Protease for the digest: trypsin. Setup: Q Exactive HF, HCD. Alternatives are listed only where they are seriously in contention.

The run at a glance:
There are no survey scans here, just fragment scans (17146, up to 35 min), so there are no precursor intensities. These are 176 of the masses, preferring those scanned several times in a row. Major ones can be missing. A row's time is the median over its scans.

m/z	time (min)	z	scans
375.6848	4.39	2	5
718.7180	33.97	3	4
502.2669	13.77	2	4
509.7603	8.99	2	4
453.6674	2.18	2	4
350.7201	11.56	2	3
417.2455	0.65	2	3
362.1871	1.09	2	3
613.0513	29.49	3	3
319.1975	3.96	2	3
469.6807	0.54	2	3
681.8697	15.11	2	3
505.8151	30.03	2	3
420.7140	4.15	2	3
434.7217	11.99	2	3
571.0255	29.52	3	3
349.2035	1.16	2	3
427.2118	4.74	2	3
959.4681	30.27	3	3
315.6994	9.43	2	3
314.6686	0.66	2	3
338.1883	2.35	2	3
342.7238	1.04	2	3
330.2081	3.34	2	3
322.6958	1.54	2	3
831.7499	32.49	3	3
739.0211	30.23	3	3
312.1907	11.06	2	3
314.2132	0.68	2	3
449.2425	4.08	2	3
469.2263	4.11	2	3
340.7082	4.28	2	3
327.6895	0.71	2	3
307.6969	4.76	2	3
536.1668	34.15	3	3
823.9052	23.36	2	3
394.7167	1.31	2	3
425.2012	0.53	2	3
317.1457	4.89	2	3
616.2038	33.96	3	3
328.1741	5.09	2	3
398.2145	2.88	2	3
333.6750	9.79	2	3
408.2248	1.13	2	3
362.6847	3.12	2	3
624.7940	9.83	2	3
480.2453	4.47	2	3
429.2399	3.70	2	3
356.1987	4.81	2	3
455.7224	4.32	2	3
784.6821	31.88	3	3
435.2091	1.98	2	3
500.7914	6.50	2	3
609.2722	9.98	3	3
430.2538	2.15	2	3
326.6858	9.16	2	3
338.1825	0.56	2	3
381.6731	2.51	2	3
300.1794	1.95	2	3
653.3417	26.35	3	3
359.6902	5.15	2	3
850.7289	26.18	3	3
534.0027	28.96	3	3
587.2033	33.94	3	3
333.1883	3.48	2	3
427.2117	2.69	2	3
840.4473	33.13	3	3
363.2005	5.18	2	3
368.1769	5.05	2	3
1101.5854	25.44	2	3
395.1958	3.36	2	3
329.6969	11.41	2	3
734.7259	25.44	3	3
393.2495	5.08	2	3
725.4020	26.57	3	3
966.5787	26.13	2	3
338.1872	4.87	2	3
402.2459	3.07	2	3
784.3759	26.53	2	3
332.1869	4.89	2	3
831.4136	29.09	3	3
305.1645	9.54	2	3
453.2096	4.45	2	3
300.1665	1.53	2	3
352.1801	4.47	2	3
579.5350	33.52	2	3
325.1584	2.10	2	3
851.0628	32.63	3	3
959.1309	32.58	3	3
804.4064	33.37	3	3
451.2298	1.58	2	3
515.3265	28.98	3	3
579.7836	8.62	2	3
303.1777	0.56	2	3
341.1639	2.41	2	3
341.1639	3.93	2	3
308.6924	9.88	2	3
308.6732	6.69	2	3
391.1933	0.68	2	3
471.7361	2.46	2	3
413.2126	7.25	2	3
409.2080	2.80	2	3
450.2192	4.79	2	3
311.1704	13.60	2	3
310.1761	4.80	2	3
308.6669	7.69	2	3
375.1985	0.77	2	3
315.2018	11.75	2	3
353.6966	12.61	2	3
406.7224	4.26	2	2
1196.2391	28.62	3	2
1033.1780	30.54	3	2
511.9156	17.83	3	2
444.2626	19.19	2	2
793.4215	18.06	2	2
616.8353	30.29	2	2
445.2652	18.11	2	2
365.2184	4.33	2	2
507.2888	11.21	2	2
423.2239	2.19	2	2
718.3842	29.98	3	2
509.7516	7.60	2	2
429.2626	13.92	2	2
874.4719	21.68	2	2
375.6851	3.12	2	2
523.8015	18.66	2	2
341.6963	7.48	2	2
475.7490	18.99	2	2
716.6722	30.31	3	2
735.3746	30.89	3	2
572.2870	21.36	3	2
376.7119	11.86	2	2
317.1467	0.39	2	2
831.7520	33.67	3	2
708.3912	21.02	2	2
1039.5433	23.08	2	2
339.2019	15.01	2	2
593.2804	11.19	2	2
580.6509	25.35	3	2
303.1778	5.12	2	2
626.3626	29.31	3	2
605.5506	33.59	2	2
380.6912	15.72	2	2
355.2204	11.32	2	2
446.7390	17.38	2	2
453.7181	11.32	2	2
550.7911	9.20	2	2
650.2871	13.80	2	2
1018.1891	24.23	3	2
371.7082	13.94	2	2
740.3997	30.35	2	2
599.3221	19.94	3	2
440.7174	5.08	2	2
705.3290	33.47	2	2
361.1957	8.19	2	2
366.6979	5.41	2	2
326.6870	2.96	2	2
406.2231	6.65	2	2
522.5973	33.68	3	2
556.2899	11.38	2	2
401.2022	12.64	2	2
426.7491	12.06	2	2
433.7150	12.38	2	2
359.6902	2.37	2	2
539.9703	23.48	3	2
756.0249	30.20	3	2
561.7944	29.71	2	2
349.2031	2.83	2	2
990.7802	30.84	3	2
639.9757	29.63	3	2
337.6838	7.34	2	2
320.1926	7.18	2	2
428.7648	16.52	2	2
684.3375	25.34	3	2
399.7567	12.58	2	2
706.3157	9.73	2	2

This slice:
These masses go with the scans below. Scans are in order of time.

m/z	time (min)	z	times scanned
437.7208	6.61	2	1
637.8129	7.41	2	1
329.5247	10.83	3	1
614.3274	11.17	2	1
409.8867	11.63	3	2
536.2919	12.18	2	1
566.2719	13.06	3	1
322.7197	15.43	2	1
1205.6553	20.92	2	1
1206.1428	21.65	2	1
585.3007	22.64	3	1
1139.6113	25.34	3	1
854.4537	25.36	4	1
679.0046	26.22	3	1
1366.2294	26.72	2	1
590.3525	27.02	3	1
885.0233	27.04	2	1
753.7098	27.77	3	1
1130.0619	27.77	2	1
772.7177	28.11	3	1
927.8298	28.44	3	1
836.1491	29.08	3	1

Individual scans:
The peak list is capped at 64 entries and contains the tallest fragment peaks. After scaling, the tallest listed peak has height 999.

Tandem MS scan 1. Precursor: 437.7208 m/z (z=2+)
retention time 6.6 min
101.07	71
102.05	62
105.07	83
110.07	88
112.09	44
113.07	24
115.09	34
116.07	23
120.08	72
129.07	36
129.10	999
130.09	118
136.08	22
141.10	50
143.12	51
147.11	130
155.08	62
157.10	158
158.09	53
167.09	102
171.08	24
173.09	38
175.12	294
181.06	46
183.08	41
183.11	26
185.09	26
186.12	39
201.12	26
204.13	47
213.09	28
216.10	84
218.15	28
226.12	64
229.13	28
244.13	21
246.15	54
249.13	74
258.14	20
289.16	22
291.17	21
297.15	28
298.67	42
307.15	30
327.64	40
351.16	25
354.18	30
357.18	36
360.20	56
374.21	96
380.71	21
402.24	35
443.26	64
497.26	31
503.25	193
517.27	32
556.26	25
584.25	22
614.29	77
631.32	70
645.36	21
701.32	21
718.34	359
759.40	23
Likeliest peptide: GVSQEQAR
Confidence: very strong, 98%
Could also be: n/a
Annotation: y1 (175.12), y2 (246.15), y3 (374.21), y4 (503.25), y5 (631.32), y6 (718.34), b2 (157.10), b3 (244.13), y1-NH3 (158.09), y2-NH3 (229.13), y3-NH3 (357.18), y5-NH3 (614.29), y5-H2O(2+) (307.15), y6-NH3 (701.32), y6-NH3(2+) (351.16), b3-H2O (226.12), b4-H2O (354.18), a2 (129.10), SQ internal (216.10), imm(Q) (101.07), imm(E) (102.05), imm(R-NH3) (112.09)

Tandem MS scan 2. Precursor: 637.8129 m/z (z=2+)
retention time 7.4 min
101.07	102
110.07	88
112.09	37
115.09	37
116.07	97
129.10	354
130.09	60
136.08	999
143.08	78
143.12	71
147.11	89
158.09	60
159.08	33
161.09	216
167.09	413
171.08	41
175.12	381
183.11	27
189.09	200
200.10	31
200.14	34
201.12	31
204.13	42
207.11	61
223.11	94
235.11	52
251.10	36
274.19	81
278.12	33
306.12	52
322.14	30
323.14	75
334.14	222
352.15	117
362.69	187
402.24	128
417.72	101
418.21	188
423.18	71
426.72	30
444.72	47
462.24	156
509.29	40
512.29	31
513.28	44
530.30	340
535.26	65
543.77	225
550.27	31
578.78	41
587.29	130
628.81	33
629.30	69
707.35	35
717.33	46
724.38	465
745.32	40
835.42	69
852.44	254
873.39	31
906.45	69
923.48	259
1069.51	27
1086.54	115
Likeliest peptide: TSYAQH(+57.02)QQVR
Confidence: strong, 90%
Could also be: n/a
Annotation: y1 (175.12), y2 (274.19), y3 (402.24), y4 (530.30), y5 (724.38), y5(2+) (362.69), y6 (852.44), y6(2+) (426.72), y7 (923.48), y7(2+) (462.24), y8 (1086.54), y8(2+) (543.77), y9(2+) (587.29), b2 (189.09), b3 (352.15), b4 (423.18), b6 (745.32), b7 (873.39), y1-NH3 (158.09), y4-H2O (512.29), y4-NH3 (513.28), y5-NH3 (707.35), y6-NH3 (835.42), y6-NH3(2+) (418.21), y7-NH3 (906.45), y8-NH3 (1069.51), y8-NH3(2+) (535.26), y9-NH3(2+) (578.78), b2-H2O (171.08), b3-H2O (334.14), a2 (161.09), a6 (717.33), precursor-H2O(2+) (628.81), precursor-NH3(2+) (629.30), AQ internal (200.10), YA-CO internal (207.11), SY-CO internal (223.11), YA internal (235.11), SY internal (251.10), SYA internal (322.14), QH(+57.02) internal (323.14), H(+57.02)QQV internal (550.27), imm(Q) (101.07), imm(H) (110.07), imm(R-NH3) (112.09), imm(Y) (136.08)

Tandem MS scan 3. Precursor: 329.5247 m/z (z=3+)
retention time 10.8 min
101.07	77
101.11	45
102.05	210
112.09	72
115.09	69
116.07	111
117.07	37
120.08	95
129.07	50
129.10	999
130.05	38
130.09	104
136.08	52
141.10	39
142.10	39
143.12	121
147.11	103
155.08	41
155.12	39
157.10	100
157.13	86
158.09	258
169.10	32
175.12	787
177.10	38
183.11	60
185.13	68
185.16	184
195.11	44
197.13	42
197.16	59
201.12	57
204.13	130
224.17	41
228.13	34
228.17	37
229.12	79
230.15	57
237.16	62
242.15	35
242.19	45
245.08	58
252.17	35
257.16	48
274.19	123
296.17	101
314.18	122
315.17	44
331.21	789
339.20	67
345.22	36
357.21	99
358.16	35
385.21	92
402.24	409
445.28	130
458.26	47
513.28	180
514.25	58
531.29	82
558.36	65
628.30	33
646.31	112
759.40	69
Likeliest peptide: VKLDEAGVR
Confidence: very strong, 98%
Could also be: n/a
Annotation: y1 (175.12), y2 (274.19), y3 (331.21), y4 (402.24), y5 (531.29), y6 (646.31), y7 (759.40), b2 (228.17), y1-NH3 (158.09), y2-NH3 (257.16), y3-NH3 (314.18), y4-NH3 (385.21), y5-H2O (513.28), y6-H2O (628.30), AG-CO internal (101.07), AG internal (129.07), GV-CO internal (129.10), GV internal (157.10), LD-CO internal (201.12), AGV internal (228.13), LD internal (229.12), KL internal (242.19), DE internal (245.08), KLD internal (357.21), LDE internal (358.16), imm(K) (101.11), imm(E) (102.05), imm(R-NH3) (112.09)

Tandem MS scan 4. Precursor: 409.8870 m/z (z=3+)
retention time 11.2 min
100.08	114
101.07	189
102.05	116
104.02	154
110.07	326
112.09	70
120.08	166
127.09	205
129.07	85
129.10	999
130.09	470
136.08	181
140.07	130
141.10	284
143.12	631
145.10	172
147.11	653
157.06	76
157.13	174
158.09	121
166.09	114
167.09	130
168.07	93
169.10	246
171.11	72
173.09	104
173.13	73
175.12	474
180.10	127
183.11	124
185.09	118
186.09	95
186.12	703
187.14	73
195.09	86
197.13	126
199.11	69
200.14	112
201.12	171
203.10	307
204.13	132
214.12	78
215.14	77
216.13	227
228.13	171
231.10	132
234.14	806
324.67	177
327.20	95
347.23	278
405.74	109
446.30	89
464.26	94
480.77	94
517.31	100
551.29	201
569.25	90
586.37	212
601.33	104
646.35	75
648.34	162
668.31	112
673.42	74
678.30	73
Likeliest peptide: NVM(+15.99)GHNLVISK
Confidence: very strong, 99%
Could also be: n/a
Annotation: y1 (147.11), y2 (234.14), y3 (347.23), y4 (446.30), y6 (673.42), y7(2+) (405.74), b2 (214.12), y1-H2O (129.10), y1-NH3 (130.09), y2-H2O (216.13), y4-NH3(2+) (215.14), a2 (186.12), NLV internal (327.20), HNLV internal (464.26), imm(H) (110.07)

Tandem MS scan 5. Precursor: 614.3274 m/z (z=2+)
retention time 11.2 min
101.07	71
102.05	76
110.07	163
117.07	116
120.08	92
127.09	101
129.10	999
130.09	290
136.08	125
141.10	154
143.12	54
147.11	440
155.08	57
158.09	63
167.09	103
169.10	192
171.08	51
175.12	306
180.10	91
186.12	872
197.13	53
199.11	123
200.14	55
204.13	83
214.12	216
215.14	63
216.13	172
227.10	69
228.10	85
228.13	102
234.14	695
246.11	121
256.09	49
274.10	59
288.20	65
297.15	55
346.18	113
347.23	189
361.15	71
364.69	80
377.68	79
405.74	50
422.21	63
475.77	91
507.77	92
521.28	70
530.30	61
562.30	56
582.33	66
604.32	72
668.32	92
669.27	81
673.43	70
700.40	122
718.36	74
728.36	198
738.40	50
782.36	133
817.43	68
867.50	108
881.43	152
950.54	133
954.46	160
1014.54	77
Same neutral mass as scan 4, in a different charge state and at about the same time. Recurring here: that scan's b2, y1, y2, y3, y6 and y7(2+).
Likeliest peptide: NVM(+15.99)GHNLVISK
Confidence: very strong, 99%
Could also be: n/a
Annotation: y1 (147.11), y2 (234.14), y3 (347.23), y6 (673.43), y7(2+) (405.74), y8 (867.50), y9 (1014.54), y9(2+) (507.77), b2 (214.12), b3 (361.15), b7 (782.36), b8 (881.43), y1-H2O (129.10), y1-NH3 (130.09), y2-H2O (216.13), y9-CH4SO (950.54), y9-CH4SO(2+) (475.77), b3-CH4SO (297.15), b7-CH4SO (718.36), b8-CH4SO (817.43), a2 (186.12), precursor-CH4SO(2+) (582.33), NL-CO internal (200.14), NL internal (228.13), GHNL internal (422.21), imm(H) (110.07)

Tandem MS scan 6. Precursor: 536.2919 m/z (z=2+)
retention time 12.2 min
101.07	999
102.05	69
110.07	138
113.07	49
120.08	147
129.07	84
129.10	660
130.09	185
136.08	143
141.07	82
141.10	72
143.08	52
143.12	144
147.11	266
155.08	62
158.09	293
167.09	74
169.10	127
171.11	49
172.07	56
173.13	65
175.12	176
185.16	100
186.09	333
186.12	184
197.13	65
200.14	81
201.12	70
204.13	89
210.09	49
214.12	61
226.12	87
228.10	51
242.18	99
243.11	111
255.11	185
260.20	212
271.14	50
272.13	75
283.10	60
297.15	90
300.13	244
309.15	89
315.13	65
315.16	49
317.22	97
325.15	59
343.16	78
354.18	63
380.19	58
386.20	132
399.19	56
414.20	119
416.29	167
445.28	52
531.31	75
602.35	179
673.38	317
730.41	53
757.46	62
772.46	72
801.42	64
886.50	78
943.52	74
Likeliest peptide: (+57.02)-AGNVAADGVIK
Confidence: strong, 85%
Could also be: other (very weak, 15%)
Annotation: y1 (147.11), y2 (260.20), y4 (416.29), y5 (531.31), y6 (602.35), y7 (673.38), y8 (772.46), y9 (886.50), y10 (943.52), b1 (129.07), b2 (186.09), b3 (300.13), b4 (399.19), y1-H2O (129.10), y1-NH3 (130.09), y2-H2O (242.18), b3-NH3 (283.10), a1 (101.07), a2 (158.09), AA internal (143.08), VA-CO internal (143.12), VA internal (171.11), GN internal (172.07), NV-CO internal (186.12), NV internal (214.12), GNV internal (271.14), DGV internal (272.13), AADG internal (315.13), ADGV internal (343.16)

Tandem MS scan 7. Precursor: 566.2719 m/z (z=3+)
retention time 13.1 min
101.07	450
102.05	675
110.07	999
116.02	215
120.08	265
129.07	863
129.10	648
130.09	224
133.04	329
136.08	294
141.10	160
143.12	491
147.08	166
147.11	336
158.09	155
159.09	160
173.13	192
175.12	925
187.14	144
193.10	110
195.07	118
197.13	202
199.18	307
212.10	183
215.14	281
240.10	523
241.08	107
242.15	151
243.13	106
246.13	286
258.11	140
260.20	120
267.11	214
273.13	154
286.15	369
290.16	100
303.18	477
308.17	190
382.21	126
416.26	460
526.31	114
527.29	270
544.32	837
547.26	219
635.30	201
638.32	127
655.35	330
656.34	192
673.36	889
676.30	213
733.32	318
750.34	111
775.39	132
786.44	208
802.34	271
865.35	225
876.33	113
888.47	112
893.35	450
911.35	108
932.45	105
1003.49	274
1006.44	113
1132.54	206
Likeliest peptide: EQGIHEGC(+57.02)IEQIQR
Confidence: very strong, 99%
Could also be: n/a
Annotation: y1 (175.12), y2 (303.18), y3 (416.26), y4 (544.32), y5 (673.36), y6 (786.44), y8 (1003.49), y9 (1132.54), y10(2+) (635.30), b2 (258.11), y1-NH3 (158.09), y2-NH3 (286.15), y4-H2O (526.31), y4-NH3 (527.29), y5-H2O (655.35), b2-H2O (240.10), b2-NH3 (241.08), b5-H2O (547.26), b6-H2O (676.30), b7-H2O (733.32), b8-H2O (893.35), b9-H2O (1006.44), a1 (102.05), QI internal (242.15), HE internal (267.11), GIH internal (308.17), imm(Q) (101.07), imm(H) (110.07), imm(C(cam)) (133.04)

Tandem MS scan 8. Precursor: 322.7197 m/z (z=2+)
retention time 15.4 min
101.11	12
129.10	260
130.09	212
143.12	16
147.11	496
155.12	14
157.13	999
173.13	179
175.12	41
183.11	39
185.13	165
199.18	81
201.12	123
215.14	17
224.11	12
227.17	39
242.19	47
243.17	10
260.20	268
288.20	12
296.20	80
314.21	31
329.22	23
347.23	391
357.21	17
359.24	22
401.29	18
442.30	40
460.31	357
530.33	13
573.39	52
Likeliest peptide: no peptide assigned

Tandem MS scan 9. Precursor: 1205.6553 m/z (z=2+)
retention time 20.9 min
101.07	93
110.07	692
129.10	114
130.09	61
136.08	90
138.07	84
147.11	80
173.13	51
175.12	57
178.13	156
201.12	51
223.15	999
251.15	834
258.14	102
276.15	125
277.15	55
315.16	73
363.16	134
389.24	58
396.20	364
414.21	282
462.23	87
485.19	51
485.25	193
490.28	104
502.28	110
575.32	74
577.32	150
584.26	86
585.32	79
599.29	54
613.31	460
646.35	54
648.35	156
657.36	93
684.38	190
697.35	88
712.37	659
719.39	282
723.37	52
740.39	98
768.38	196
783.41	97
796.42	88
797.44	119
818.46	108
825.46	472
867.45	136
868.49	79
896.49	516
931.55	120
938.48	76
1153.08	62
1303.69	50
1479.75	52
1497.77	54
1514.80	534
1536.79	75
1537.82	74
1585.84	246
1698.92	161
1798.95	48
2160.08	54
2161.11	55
Likeliest peptide: HIYAQVIAPNGSEVLVAASTLEK
Confidence: very strong, 99%
Could also be: n/a
Annotation: y1 (147.11), y2 (276.15), y3 (389.24), y4 (490.28), y5 (577.32), y6 (648.35), y7 (719.39), y8 (818.46), y9 (931.55), y15 (1514.80), y16 (1585.84), y17 (1698.92), b2 (251.15), b3 (414.21), b4 (485.25), b5 (613.31), b6 (712.37), b7 (825.46), b8 (896.49), b14 (1479.75), b14(2+) (740.39), y1-H2O (129.10), y1-NH3 (130.09), y2-H2O (258.14), y15-NH3 (1497.77), b3-H2O (396.20), a2 (223.15), a6 (684.38), IY internal (277.15), YAQ internal (363.16), YAQV internal (462.23), imm(Q) (101.07), imm(H) (110.07), imm(Y) (136.08)

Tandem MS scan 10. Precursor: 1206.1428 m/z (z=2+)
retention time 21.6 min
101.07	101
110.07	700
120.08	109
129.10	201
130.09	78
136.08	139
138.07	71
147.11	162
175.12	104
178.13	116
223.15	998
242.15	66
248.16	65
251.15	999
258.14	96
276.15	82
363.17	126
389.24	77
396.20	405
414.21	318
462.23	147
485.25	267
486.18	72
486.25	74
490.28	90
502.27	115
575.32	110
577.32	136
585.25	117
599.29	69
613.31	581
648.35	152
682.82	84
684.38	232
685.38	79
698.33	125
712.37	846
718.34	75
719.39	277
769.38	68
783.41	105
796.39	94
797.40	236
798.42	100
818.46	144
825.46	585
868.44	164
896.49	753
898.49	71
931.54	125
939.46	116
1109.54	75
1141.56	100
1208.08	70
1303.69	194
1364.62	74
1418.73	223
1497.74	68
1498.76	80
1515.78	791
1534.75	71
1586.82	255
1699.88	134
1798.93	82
Compared with scan 9, the neutral mass is about 0.98 Da heavier. Shared peaks include scan 9's y2, y3, y4, y5, y6, y7, y8 and y9. Shifted by that mass: scan 9's y15 to 1515.78, y16 to 1586.82.
Likeliest peptide: HIYAQVIAPN(+0.98)GSEVLVAASTLEK
Confidence: strong, 95%
Could also be: n/a
Annotation: y1 (147.11), y2 (276.15), y3 (389.24), y4 (490.28), y5 (577.32), y6 (648.35), y7 (719.39), y8 (818.46), y9 (931.54), y13 (1303.69), y14 (1418.73), y15 (1515.78), y16 (1586.82), b2 (251.15), b3 (414.21), b4 (485.25), b5 (613.31), b6 (712.37), b7 (825.46), b8 (896.49), y1-H2O (129.10), y1-NH3 (130.09), y2-H2O (258.14), y15-NH3 (1498.76), b3-H2O (396.20), b13-NH3(2+) (682.82), a2 (223.15), VAA internal (242.15), YAQ internal (363.17), YAQV internal (462.23), PN(+0.98)GSE internal (486.18), PN(+0.98)GSEV internal (585.25), imm(Q) (101.07), imm(H) (110.07), imm(Y) (136.08)

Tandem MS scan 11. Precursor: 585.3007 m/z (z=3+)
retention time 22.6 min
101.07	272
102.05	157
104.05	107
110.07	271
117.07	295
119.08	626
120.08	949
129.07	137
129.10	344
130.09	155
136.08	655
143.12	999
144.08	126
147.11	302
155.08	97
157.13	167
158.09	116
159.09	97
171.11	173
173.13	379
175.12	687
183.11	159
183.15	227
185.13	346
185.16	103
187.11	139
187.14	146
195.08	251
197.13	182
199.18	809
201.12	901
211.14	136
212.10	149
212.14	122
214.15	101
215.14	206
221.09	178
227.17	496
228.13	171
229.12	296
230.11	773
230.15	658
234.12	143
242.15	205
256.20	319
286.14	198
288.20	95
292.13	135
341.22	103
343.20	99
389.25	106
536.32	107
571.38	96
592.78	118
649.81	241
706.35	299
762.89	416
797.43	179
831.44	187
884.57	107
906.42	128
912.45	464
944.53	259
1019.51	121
Likeliest peptide: TQLLNFFSLDDERR
Confidence: strong, 90%
Could also be: n/a
Annotation: y1 (175.12), y9(2+) (592.78), y10(2+) (649.81), y11(2+) (706.35), y12(2+) (762.89), b2 (230.11), b3 (343.20), y1-NH3 (158.09), b2-H2O (212.10), LLN internal (341.22), imm(Q) (101.07), imm(E) (102.05), imm(F) (120.08)

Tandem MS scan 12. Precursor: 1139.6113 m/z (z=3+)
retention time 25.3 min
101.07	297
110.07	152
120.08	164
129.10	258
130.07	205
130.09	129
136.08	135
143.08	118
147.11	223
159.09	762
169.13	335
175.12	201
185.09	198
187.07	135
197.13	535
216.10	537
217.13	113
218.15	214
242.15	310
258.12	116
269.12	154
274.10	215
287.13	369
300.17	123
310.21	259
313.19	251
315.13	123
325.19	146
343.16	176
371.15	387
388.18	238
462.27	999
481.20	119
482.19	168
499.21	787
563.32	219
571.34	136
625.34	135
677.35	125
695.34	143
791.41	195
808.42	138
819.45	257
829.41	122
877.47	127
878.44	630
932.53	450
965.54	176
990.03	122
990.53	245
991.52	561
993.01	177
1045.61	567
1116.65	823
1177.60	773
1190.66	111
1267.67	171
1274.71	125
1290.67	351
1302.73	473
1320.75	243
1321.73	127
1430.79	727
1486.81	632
Likeliest peptide: AAVALQGAHLLAWQPSGEQPVIWLSNNTPFAK with an M+2 precursor
Confidence: strong, 90%
Could also be: n/a
Annotation: y1 (147.11), y2 (218.15), y4 (462.27), y5 (563.32), y7 (791.41), y8 (878.44), y9 (991.52), y10 (1177.60), y11 (1290.67), y13 (1486.81), y18(2+) (993.01), b2 (143.08), b3 (242.15), b4 (313.19), b9 (819.45), b10 (932.53), b11 (1045.61), b12 (1116.65), b13 (1302.73), b14 (1430.79), y1-H2O (129.10), y1-NH3 (130.09), PV-CO internal (169.13), PS internal (185.09), GE internal (187.07), PV internal (197.13), NT internal (216.10), AW internal (258.12), SGE internal (274.10), IW internal (300.17), PVI internal (310.21), QPV internal (325.19), PSGE internal (371.15), PSGEQ internal (499.21), imm(Q) (101.07), imm(H) (110.07), imm(F) (120.08), imm(W) (159.09)

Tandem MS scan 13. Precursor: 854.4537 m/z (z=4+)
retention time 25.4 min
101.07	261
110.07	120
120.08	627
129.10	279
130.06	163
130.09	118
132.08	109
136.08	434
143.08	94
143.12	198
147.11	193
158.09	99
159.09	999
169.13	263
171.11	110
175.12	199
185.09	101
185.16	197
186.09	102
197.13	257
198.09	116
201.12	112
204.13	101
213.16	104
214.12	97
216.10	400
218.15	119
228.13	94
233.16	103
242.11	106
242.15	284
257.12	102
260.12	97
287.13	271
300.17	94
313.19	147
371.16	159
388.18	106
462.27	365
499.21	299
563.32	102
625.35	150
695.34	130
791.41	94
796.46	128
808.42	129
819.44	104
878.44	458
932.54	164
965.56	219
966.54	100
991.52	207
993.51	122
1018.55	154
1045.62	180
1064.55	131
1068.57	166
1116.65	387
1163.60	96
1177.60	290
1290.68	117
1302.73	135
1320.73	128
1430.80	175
Likeliest peptide: AAVALQGAHLLAWQPSGEQPVIWLSNNTPFAK
Confidence: very strong, 99%
Could also be: n/a
Annotation: y1 (147.11), y2 (218.15), y4 (462.27), y5 (563.32), y7 (791.41), y8 (878.44), y9 (991.52), y10 (1177.60), y11 (1290.68), b2 (143.08), b3 (242.15), b4 (313.19), b9 (819.44), b10 (932.54), b11 (1045.62), b12 (1116.65), b13 (1302.73), b14 (1430.80), y1-H2O (129.10), y1-NH3 (130.09), y2-NH3 (201.12), AV-CO internal (143.12), QG-CO internal (158.09), PV-CO internal (169.13), AV internal (171.11), PS internal (185.09), VI-CO internal (185.16), QG internal (186.09), PV internal (197.13), NT-H2O internal (198.09), VI internal (213.16), NT internal (216.10), PSG internal (242.11), QGA internal (257.12), IW internal (300.17), PSGE internal (371.16), imm(Q) (101.07), imm(H) (110.07), imm(F) (120.08), imm(W) (159.09)

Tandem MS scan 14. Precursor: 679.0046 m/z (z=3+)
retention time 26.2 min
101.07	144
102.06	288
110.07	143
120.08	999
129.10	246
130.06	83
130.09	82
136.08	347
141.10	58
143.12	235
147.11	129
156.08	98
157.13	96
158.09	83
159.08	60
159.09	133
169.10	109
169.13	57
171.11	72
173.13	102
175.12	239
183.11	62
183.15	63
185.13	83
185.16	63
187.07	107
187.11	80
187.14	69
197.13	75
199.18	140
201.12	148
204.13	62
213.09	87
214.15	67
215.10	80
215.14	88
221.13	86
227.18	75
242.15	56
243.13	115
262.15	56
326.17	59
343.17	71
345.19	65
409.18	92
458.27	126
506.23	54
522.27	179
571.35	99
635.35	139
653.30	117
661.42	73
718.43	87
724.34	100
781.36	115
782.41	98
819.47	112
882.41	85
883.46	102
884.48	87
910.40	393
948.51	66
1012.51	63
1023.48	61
Likeliest peptide: RADYFAGELETFLLM(+15.99)SR
Confidence: very strong, 99%
Could also be: n/a
Annotation: y1 (175.12), y2 (262.15), y3 (409.18), y4 (522.27), y5 (635.35), y6 (782.41), y7 (883.46), y8 (1012.51), b3 (343.17), b4 (506.23), b5 (653.30), b6 (724.34), b7 (781.36), b8 (910.40), b9 (1023.48), y1-NH3 (158.09), y3-CH4SO (345.19), y4-CH4SO (458.27), y5-CH4SO (571.35), y7-CH4SO (819.47), y8-CH4SO (948.51), a8 (882.41), AD-CO internal (159.08), AD internal (187.07), LL-CO internal (199.18), EL-CO internal (215.14), LL internal (227.18), EL internal (243.13), imm(E) (102.06), imm(F) (120.08), imm(Y) (136.08)

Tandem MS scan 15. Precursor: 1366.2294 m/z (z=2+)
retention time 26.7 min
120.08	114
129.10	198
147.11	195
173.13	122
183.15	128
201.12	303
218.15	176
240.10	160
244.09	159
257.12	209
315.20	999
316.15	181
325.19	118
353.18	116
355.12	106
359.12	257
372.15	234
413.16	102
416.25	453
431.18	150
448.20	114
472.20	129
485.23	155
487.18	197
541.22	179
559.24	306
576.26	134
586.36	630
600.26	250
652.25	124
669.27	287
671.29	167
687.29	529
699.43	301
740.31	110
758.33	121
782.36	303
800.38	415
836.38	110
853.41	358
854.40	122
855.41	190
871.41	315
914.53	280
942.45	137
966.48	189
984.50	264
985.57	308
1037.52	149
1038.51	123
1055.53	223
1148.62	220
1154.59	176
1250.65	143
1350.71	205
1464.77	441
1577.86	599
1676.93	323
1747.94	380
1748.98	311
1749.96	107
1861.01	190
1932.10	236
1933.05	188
Likeliest peptide: SLDDQQIALAVINTTYASQIGLTPAK
Confidence: very strong, 99%
Could also be: n/a
Annotation: y1 (147.11), y2 (218.15), y3 (315.20), y4 (416.25), y6 (586.36), y7 (699.43), y9 (914.53), y10 (985.57), y11 (1148.62), y13 (1350.71), y14 (1464.77), y15 (1577.86), y16 (1676.93), y17 (1747.94), b2 (201.12), b3 (316.15), b4 (431.18), b5 (559.24), b6 (687.29), b7 (800.38), b8 (871.41), b9 (984.50), b10 (1055.53), y1-H2O (129.10), b4-H2O (413.16), b5-H2O (541.22), b7-H2O (782.36), b9-H2O (966.48), b10-H2O (1037.52), b10-NH3 (1038.51), b12-NH3 (1250.65), a2 (173.13), DQ internal (244.09), QQ internal (257.12), DDQ internal (359.12), DQQ internal (372.15), LDDQ internal (472.20), DQQI internal (485.23), DDQQ internal (487.18)

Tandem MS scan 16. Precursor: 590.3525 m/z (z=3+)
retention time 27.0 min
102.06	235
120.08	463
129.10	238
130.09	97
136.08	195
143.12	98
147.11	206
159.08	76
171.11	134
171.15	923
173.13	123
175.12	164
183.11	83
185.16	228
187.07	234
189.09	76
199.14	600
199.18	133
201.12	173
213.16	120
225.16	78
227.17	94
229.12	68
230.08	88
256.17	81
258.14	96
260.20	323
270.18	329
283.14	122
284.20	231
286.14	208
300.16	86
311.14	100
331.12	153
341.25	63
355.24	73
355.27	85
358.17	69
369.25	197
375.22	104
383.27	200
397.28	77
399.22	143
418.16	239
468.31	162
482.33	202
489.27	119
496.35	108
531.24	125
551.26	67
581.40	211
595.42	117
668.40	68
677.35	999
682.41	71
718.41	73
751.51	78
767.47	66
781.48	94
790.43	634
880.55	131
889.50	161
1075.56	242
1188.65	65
Likeliest peptide: VVVGLLLGEVISTNDLK
Confidence: very strong, 99%
Could also be: n/a
Annotation: y1 (147.11), y2 (260.20), y3 (375.22), y4 (489.27), y6 (677.35), y7 (790.43), y8 (889.50), y10 (1075.56), y11 (1188.65), b2 (199.14), b4 (355.24), b5 (468.31), b6 (581.40), b8 (751.51), b9 (880.55), y1-H2O (129.10), y1-NH3 (130.09), a2 (171.15), GL-CO internal (143.12), GE-CO internal (159.08), GL internal (171.11), IS-CO internal (173.13), IS-H2O internal (183.11), VI-CO internal (185.16), GE internal (187.07), ST internal (189.09), LL-CO internal (199.18), IS internal (201.12), VI internal (213.16), LL internal (227.17), EV internal (229.12), ND internal (230.08), VVG internal (256.17), VGL internal (270.18), GLL internal (284.20), GEV internal (286.14), LGE internal (300.16), TND internal (331.12), VVGL internal (369.25), VGLL internal (383.27), GLLL internal (397.28), LGEV internal (399.22), STND internal (418.16), imm(E) (102.06)

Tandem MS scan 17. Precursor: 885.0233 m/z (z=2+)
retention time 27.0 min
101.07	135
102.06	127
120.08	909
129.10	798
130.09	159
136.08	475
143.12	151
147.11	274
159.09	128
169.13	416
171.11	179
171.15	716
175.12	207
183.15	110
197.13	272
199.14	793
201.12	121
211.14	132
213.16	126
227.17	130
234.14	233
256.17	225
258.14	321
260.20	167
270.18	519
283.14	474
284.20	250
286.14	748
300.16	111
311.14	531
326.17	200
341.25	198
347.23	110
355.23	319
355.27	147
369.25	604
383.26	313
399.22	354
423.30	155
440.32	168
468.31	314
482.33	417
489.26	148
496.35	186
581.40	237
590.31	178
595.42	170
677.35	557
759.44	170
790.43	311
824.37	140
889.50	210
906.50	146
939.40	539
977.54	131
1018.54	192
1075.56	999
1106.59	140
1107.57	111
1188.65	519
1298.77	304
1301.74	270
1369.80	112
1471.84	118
Same neutral mass as scan 16, at another charge and at about the same time. Shared peaks include scan 16's y1, y2, y4, y6, y7, y8, y10 and y11.
Likeliest peptide: VVVGLLLGEVISTNDLK
Confidence: very strong, 99%
Could also be: n/a
Annotation: y1 (147.11), y2 (260.20), y4 (489.26), y5 (590.31), y6 (677.35), y7 (790.43), y8 (889.50), y9 (1018.54), y10 (1075.56), y11 (1188.65), y12 (1301.74), y14 (1471.84), b2 (199.14), b4 (355.23), b5 (468.31), b6 (581.40), y1-H2O (129.10), y1-NH3 (130.09), a2 (171.15), a5 (440.32), VVG internal (256.17), VGL internal (270.18), GLL internal (284.20), GEV internal (286.14), LGE internal (300.16), VVGL internal (369.25), VGLL internal (383.26), LGEV internal (399.22), imm(E) (102.06)

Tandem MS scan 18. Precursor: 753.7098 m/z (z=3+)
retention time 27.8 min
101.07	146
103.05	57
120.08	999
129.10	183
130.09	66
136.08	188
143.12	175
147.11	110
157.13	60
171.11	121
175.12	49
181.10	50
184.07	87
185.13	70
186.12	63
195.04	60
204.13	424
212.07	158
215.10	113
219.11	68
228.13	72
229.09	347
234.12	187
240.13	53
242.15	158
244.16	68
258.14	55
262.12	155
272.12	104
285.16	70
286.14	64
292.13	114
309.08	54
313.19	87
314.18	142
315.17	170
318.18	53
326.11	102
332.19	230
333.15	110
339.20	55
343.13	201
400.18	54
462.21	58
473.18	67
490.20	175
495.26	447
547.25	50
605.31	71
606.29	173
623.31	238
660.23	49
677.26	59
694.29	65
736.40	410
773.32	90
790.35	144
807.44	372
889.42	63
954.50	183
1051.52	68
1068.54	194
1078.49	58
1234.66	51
Likeliest peptide: NNNFFGLVDGLNFALQYQGK
Confidence: very strong, 99%
Could also be: n/a
Annotation: y1 (147.11), y2 (204.13), y3 (332.19), y4 (495.26), y5 (623.31), y6 (736.40), y7 (807.44), y8 (954.50), y9 (1068.54), b2 (229.09), b3 (343.13), b4 (490.20), b6 (694.29), b10 (1078.49), y1-H2O (129.10), y1-NH3 (130.09), y2-H2O (186.12), y3-H2O (314.18), y3-NH3 (315.17), y5-NH3 (606.29), y9-NH3 (1051.52), b2-NH3 (212.07), b3-NH3 (326.11), b4-NH3 (473.18), b6-NH3 (677.26), b7-NH3 (790.35), b8-NH3 (889.42), a4 (462.21), GL-CO internal (143.12), AL-CO internal (157.13), GL internal (171.11), AL internal (185.13), VD internal (215.10), FA internal (219.11), LN internal (228.13), NF-CO internal (234.12), LQ internal (242.15), NF internal (262.12), VDG internal (272.12), GLN internal (285.16), DGL internal (286.14), QY internal (292.13), ALQ internal (313.19), FGL internal (318.18), NFA internal (333.15), DGLN internal (400.18), imm(Q) (101.07), imm(F) (120.08), imm(Y) (136.08)

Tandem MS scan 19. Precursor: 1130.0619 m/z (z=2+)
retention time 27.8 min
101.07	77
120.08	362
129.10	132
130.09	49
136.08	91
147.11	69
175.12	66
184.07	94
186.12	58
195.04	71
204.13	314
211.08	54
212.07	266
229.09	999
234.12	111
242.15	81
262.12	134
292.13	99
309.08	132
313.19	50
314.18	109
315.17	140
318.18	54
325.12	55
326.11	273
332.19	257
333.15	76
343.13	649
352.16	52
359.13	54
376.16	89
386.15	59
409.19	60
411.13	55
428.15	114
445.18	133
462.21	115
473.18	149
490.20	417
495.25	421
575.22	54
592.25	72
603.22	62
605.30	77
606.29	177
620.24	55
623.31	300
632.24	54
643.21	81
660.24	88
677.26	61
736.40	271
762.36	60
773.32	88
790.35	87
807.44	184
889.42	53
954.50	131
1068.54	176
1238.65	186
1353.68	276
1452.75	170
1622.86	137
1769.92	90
Same neutral mass as scan 18, in a different charge state and at about the same time. Shared peaks include that scan's y2, y3, y4, y5, y6, y7, y8 and y9.
Likeliest peptide: NNNFFGLVDGLNFALQYQGK
Confidence: very strong, 99%
Could also be: n/a
Annotation: y1 (147.11), y2 (204.13), y3 (332.19), y4 (495.25), y5 (623.31), y6 (736.40), y7 (807.44), y8 (954.50), y9 (1068.54), y11 (1238.65), y12 (1353.68), y13 (1452.75), y15 (1622.86), y16 (1769.92), b2 (229.09), b3 (343.13), b4 (490.20), y1-H2O (129.10), y1-NH3 (130.09), y2-H2O (186.12), y3-H2O (314.18), y3-NH3 (315.17), y5-NH3 (606.29), b2-H2O (211.08), b2-NH3 (212.07), b3-H2O (325.12), b3-NH3 (326.11), b4-NH3 (473.18), b5-NH3 (620.24), b6-NH3 (677.26), b7-NH3 (790.35), b8-NH3 (889.42), a4 (462.21), NF-CO internal (234.12), LQ internal (242.15), NF internal (262.12), QY internal (292.13), ALQ internal (313.19), FGL internal (318.18), NFA internal (333.15), FFG internal (352.16), NNF internal (376.16), NFF internal (409.19), imm(Q) (101.07), imm(F) (120.08), imm(Y) (136.08)

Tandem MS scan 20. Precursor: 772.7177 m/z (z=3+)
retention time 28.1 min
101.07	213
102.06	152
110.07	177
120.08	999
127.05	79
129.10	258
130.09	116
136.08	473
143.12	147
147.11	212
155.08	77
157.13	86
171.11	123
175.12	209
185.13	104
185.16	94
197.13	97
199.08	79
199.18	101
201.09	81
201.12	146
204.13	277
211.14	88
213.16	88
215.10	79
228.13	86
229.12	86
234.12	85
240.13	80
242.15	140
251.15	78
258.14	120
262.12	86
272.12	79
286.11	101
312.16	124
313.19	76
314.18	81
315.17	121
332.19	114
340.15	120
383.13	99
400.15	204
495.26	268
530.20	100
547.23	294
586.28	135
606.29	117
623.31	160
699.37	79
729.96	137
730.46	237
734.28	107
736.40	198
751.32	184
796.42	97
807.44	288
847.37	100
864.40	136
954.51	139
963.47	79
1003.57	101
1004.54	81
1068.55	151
Compared with scan 19, this peptide measures about 57.02 Da heavier. Recurring here: that scan's y2, y3, y4, y5, y6, y7, y8 and y9. Shifted by that mass: scan 19's b2 to 286.11, b3 to 400.15, b4 to 547.23.
Likeliest peptide: (+57.02)-NNNFFGLVDGLNFALQYQGK
Confidence: weak, 60%
Could also be: other (weak, 40%)
Annotation: y1 (147.11), y2 (204.13), y3 (332.19), y4 (495.26), y5 (623.31), y6 (736.40), y7 (807.44), y8 (954.51), y9 (1068.55), b2 (286.11), b3 (400.15), b4 (547.23), b6 (751.32), b7 (864.40), b8 (963.47), y1-H2O (129.10), y1-NH3 (130.09), y3-H2O (314.18), y3-NH3 (315.17), y5-NH3 (606.29), b3-NH3 (383.13), b4-NH3 (530.20), b6-NH3 (734.28), b7-NH3 (847.37), GL-CO internal (143.12), AL-CO internal (157.13), GL internal (171.11), AL internal (185.13), LV-CO internal (185.16), LV internal (213.16), VD internal (215.10), LN internal (228.13), NF-CO internal (234.12), LQ internal (242.15), NF internal (262.12), VDG internal (272.12), ALQ internal (313.19), imm(Q) (101.07), imm(F) (120.08), imm(Y) (136.08)

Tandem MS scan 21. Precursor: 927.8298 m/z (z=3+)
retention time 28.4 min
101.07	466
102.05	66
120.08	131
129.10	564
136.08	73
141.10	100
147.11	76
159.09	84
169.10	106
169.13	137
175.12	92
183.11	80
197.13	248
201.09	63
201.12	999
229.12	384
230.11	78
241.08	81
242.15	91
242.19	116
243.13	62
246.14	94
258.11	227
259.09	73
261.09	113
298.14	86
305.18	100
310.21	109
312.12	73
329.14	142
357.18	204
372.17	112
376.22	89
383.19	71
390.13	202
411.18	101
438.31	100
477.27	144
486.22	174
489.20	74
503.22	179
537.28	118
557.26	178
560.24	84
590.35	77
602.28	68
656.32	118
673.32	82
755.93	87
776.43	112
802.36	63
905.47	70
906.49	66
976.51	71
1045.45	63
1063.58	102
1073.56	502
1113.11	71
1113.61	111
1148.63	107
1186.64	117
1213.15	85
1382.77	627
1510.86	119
Likeliest peptide: DLQEAVMEEIIKPVLPAEWLTAGTK
Confidence: very strong, 99%
Could also be: n/a
Annotation: y1 (147.11), y3 (305.18), y4 (376.22), y5 (477.27), y6 (590.35), y7 (776.43), y8 (905.47), y9 (976.51), y10 (1073.56), y10(2+) (537.28), y11 (1186.64), y13 (1382.77), y14 (1510.86), y14(2+) (755.93), y19(2+) (1063.58), y20(2+) (1113.11), y21(2+) (1148.63), y22(2+) (1213.15), b2 (229.12), b3 (357.18), b4 (486.22), b5 (557.26), b6 (656.32), b9 (1045.45), y1-H2O (129.10), a2 (201.12), PA-CO internal (141.10), PA internal (169.10), PV-CO internal (169.13), PV internal (197.13), EA internal (201.09), TAG internal (230.11), LQ internal (242.15), IK internal (242.19), EI internal (243.13), QE internal (258.11), ME internal (261.09), PAE internal (298.14), PVL internal (310.21), QEA internal (329.14), EEI internal (372.17), MEE internal (390.13), IKPV internal (438.31), VMEE internal (489.20), MEEI internal (503.22), imm(Q) (101.07), imm(E) (102.05), imm(W) (159.09), y20(2+) isotope (1113.61)

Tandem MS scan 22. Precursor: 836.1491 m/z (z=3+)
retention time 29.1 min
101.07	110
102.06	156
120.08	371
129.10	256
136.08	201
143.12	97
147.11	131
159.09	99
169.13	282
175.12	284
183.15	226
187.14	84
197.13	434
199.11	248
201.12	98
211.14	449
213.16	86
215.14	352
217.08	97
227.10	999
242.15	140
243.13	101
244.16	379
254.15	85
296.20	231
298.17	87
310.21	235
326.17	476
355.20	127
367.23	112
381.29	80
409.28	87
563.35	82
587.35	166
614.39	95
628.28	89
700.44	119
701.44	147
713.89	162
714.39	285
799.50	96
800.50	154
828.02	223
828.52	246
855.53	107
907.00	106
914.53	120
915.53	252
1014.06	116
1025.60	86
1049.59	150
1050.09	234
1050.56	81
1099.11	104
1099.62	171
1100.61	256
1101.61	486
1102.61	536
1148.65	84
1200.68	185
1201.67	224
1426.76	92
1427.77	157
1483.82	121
Likeliest peptide: LPVVATLSELSEDALIQILKEPK
Confidence: strong, 90%
Could also be: n/a
Annotation: y1 (147.11), y2 (244.16), y5 (614.39), y7 (855.53), y13 (1483.82), y16(2+) (907.00), y18(2+) (1014.06), y19(2+) (1049.59), y20(2+) (1099.11), y21(2+) (1148.65), b2 (211.14), b3 (310.21), b4 (409.28), y1-H2O (129.10), y3-H2O (355.20), y4-H2O(2+) (242.15), b6-H2O (563.35), a2 (183.15), a4 (381.29), PVV internal (296.20), PVVA internal (367.23), imm(Q) (101.07), imm(E) (102.06), y19(2+) isotope (1050.09), y20(2+) isotope (1099.62)

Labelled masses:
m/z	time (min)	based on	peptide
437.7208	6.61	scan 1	GVSQEQAR
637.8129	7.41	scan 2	TSYAQH(+57.02)QQVR
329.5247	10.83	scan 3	VKLDEAGVR
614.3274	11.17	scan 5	NVM(+15.99)GHNLVISK
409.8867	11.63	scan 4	NVM(+15.99)GHNLVISK
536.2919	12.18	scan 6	(+57.02)-AGNVAADGVIK
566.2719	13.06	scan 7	EQGIHEGC(+57.02)IEQIQR
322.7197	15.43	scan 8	no label
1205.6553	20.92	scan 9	HIYAQVIAPNGSEVLVAASTLEK
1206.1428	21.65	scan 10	HIYAQVIAPN(+0.98)GSEVLVAASTLEK
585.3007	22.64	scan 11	TQLLNFFSLDDERR
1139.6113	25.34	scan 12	AAVALQGAHLLAWQPSGEQPVIWLSNNTPFAK with an M+2 precursor
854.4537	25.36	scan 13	AAVALQGAHLLAWQPSGEQPVIWLSNNTPFAK
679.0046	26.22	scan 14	RADYFAGELETFLLM(+15.99)SR
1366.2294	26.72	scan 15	SLDDQQIALAVINTTYASQIGLTPAK
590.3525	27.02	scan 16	VVVGLLLGEVISTNDLK
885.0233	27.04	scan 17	VVVGLLLGEVISTNDLK
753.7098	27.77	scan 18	NNNFFGLVDGLNFALQYQGK
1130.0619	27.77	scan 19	NNNFFGLVDGLNFALQYQGK
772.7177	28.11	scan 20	(+57.02)-NNNFFGLVDGLNFALQYQGK (uncertain)
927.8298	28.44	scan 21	DLQEAVMEEIIKPVLPAEWLTAGTK
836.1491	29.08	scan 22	LPVVATLSELSEDALIQILKEPK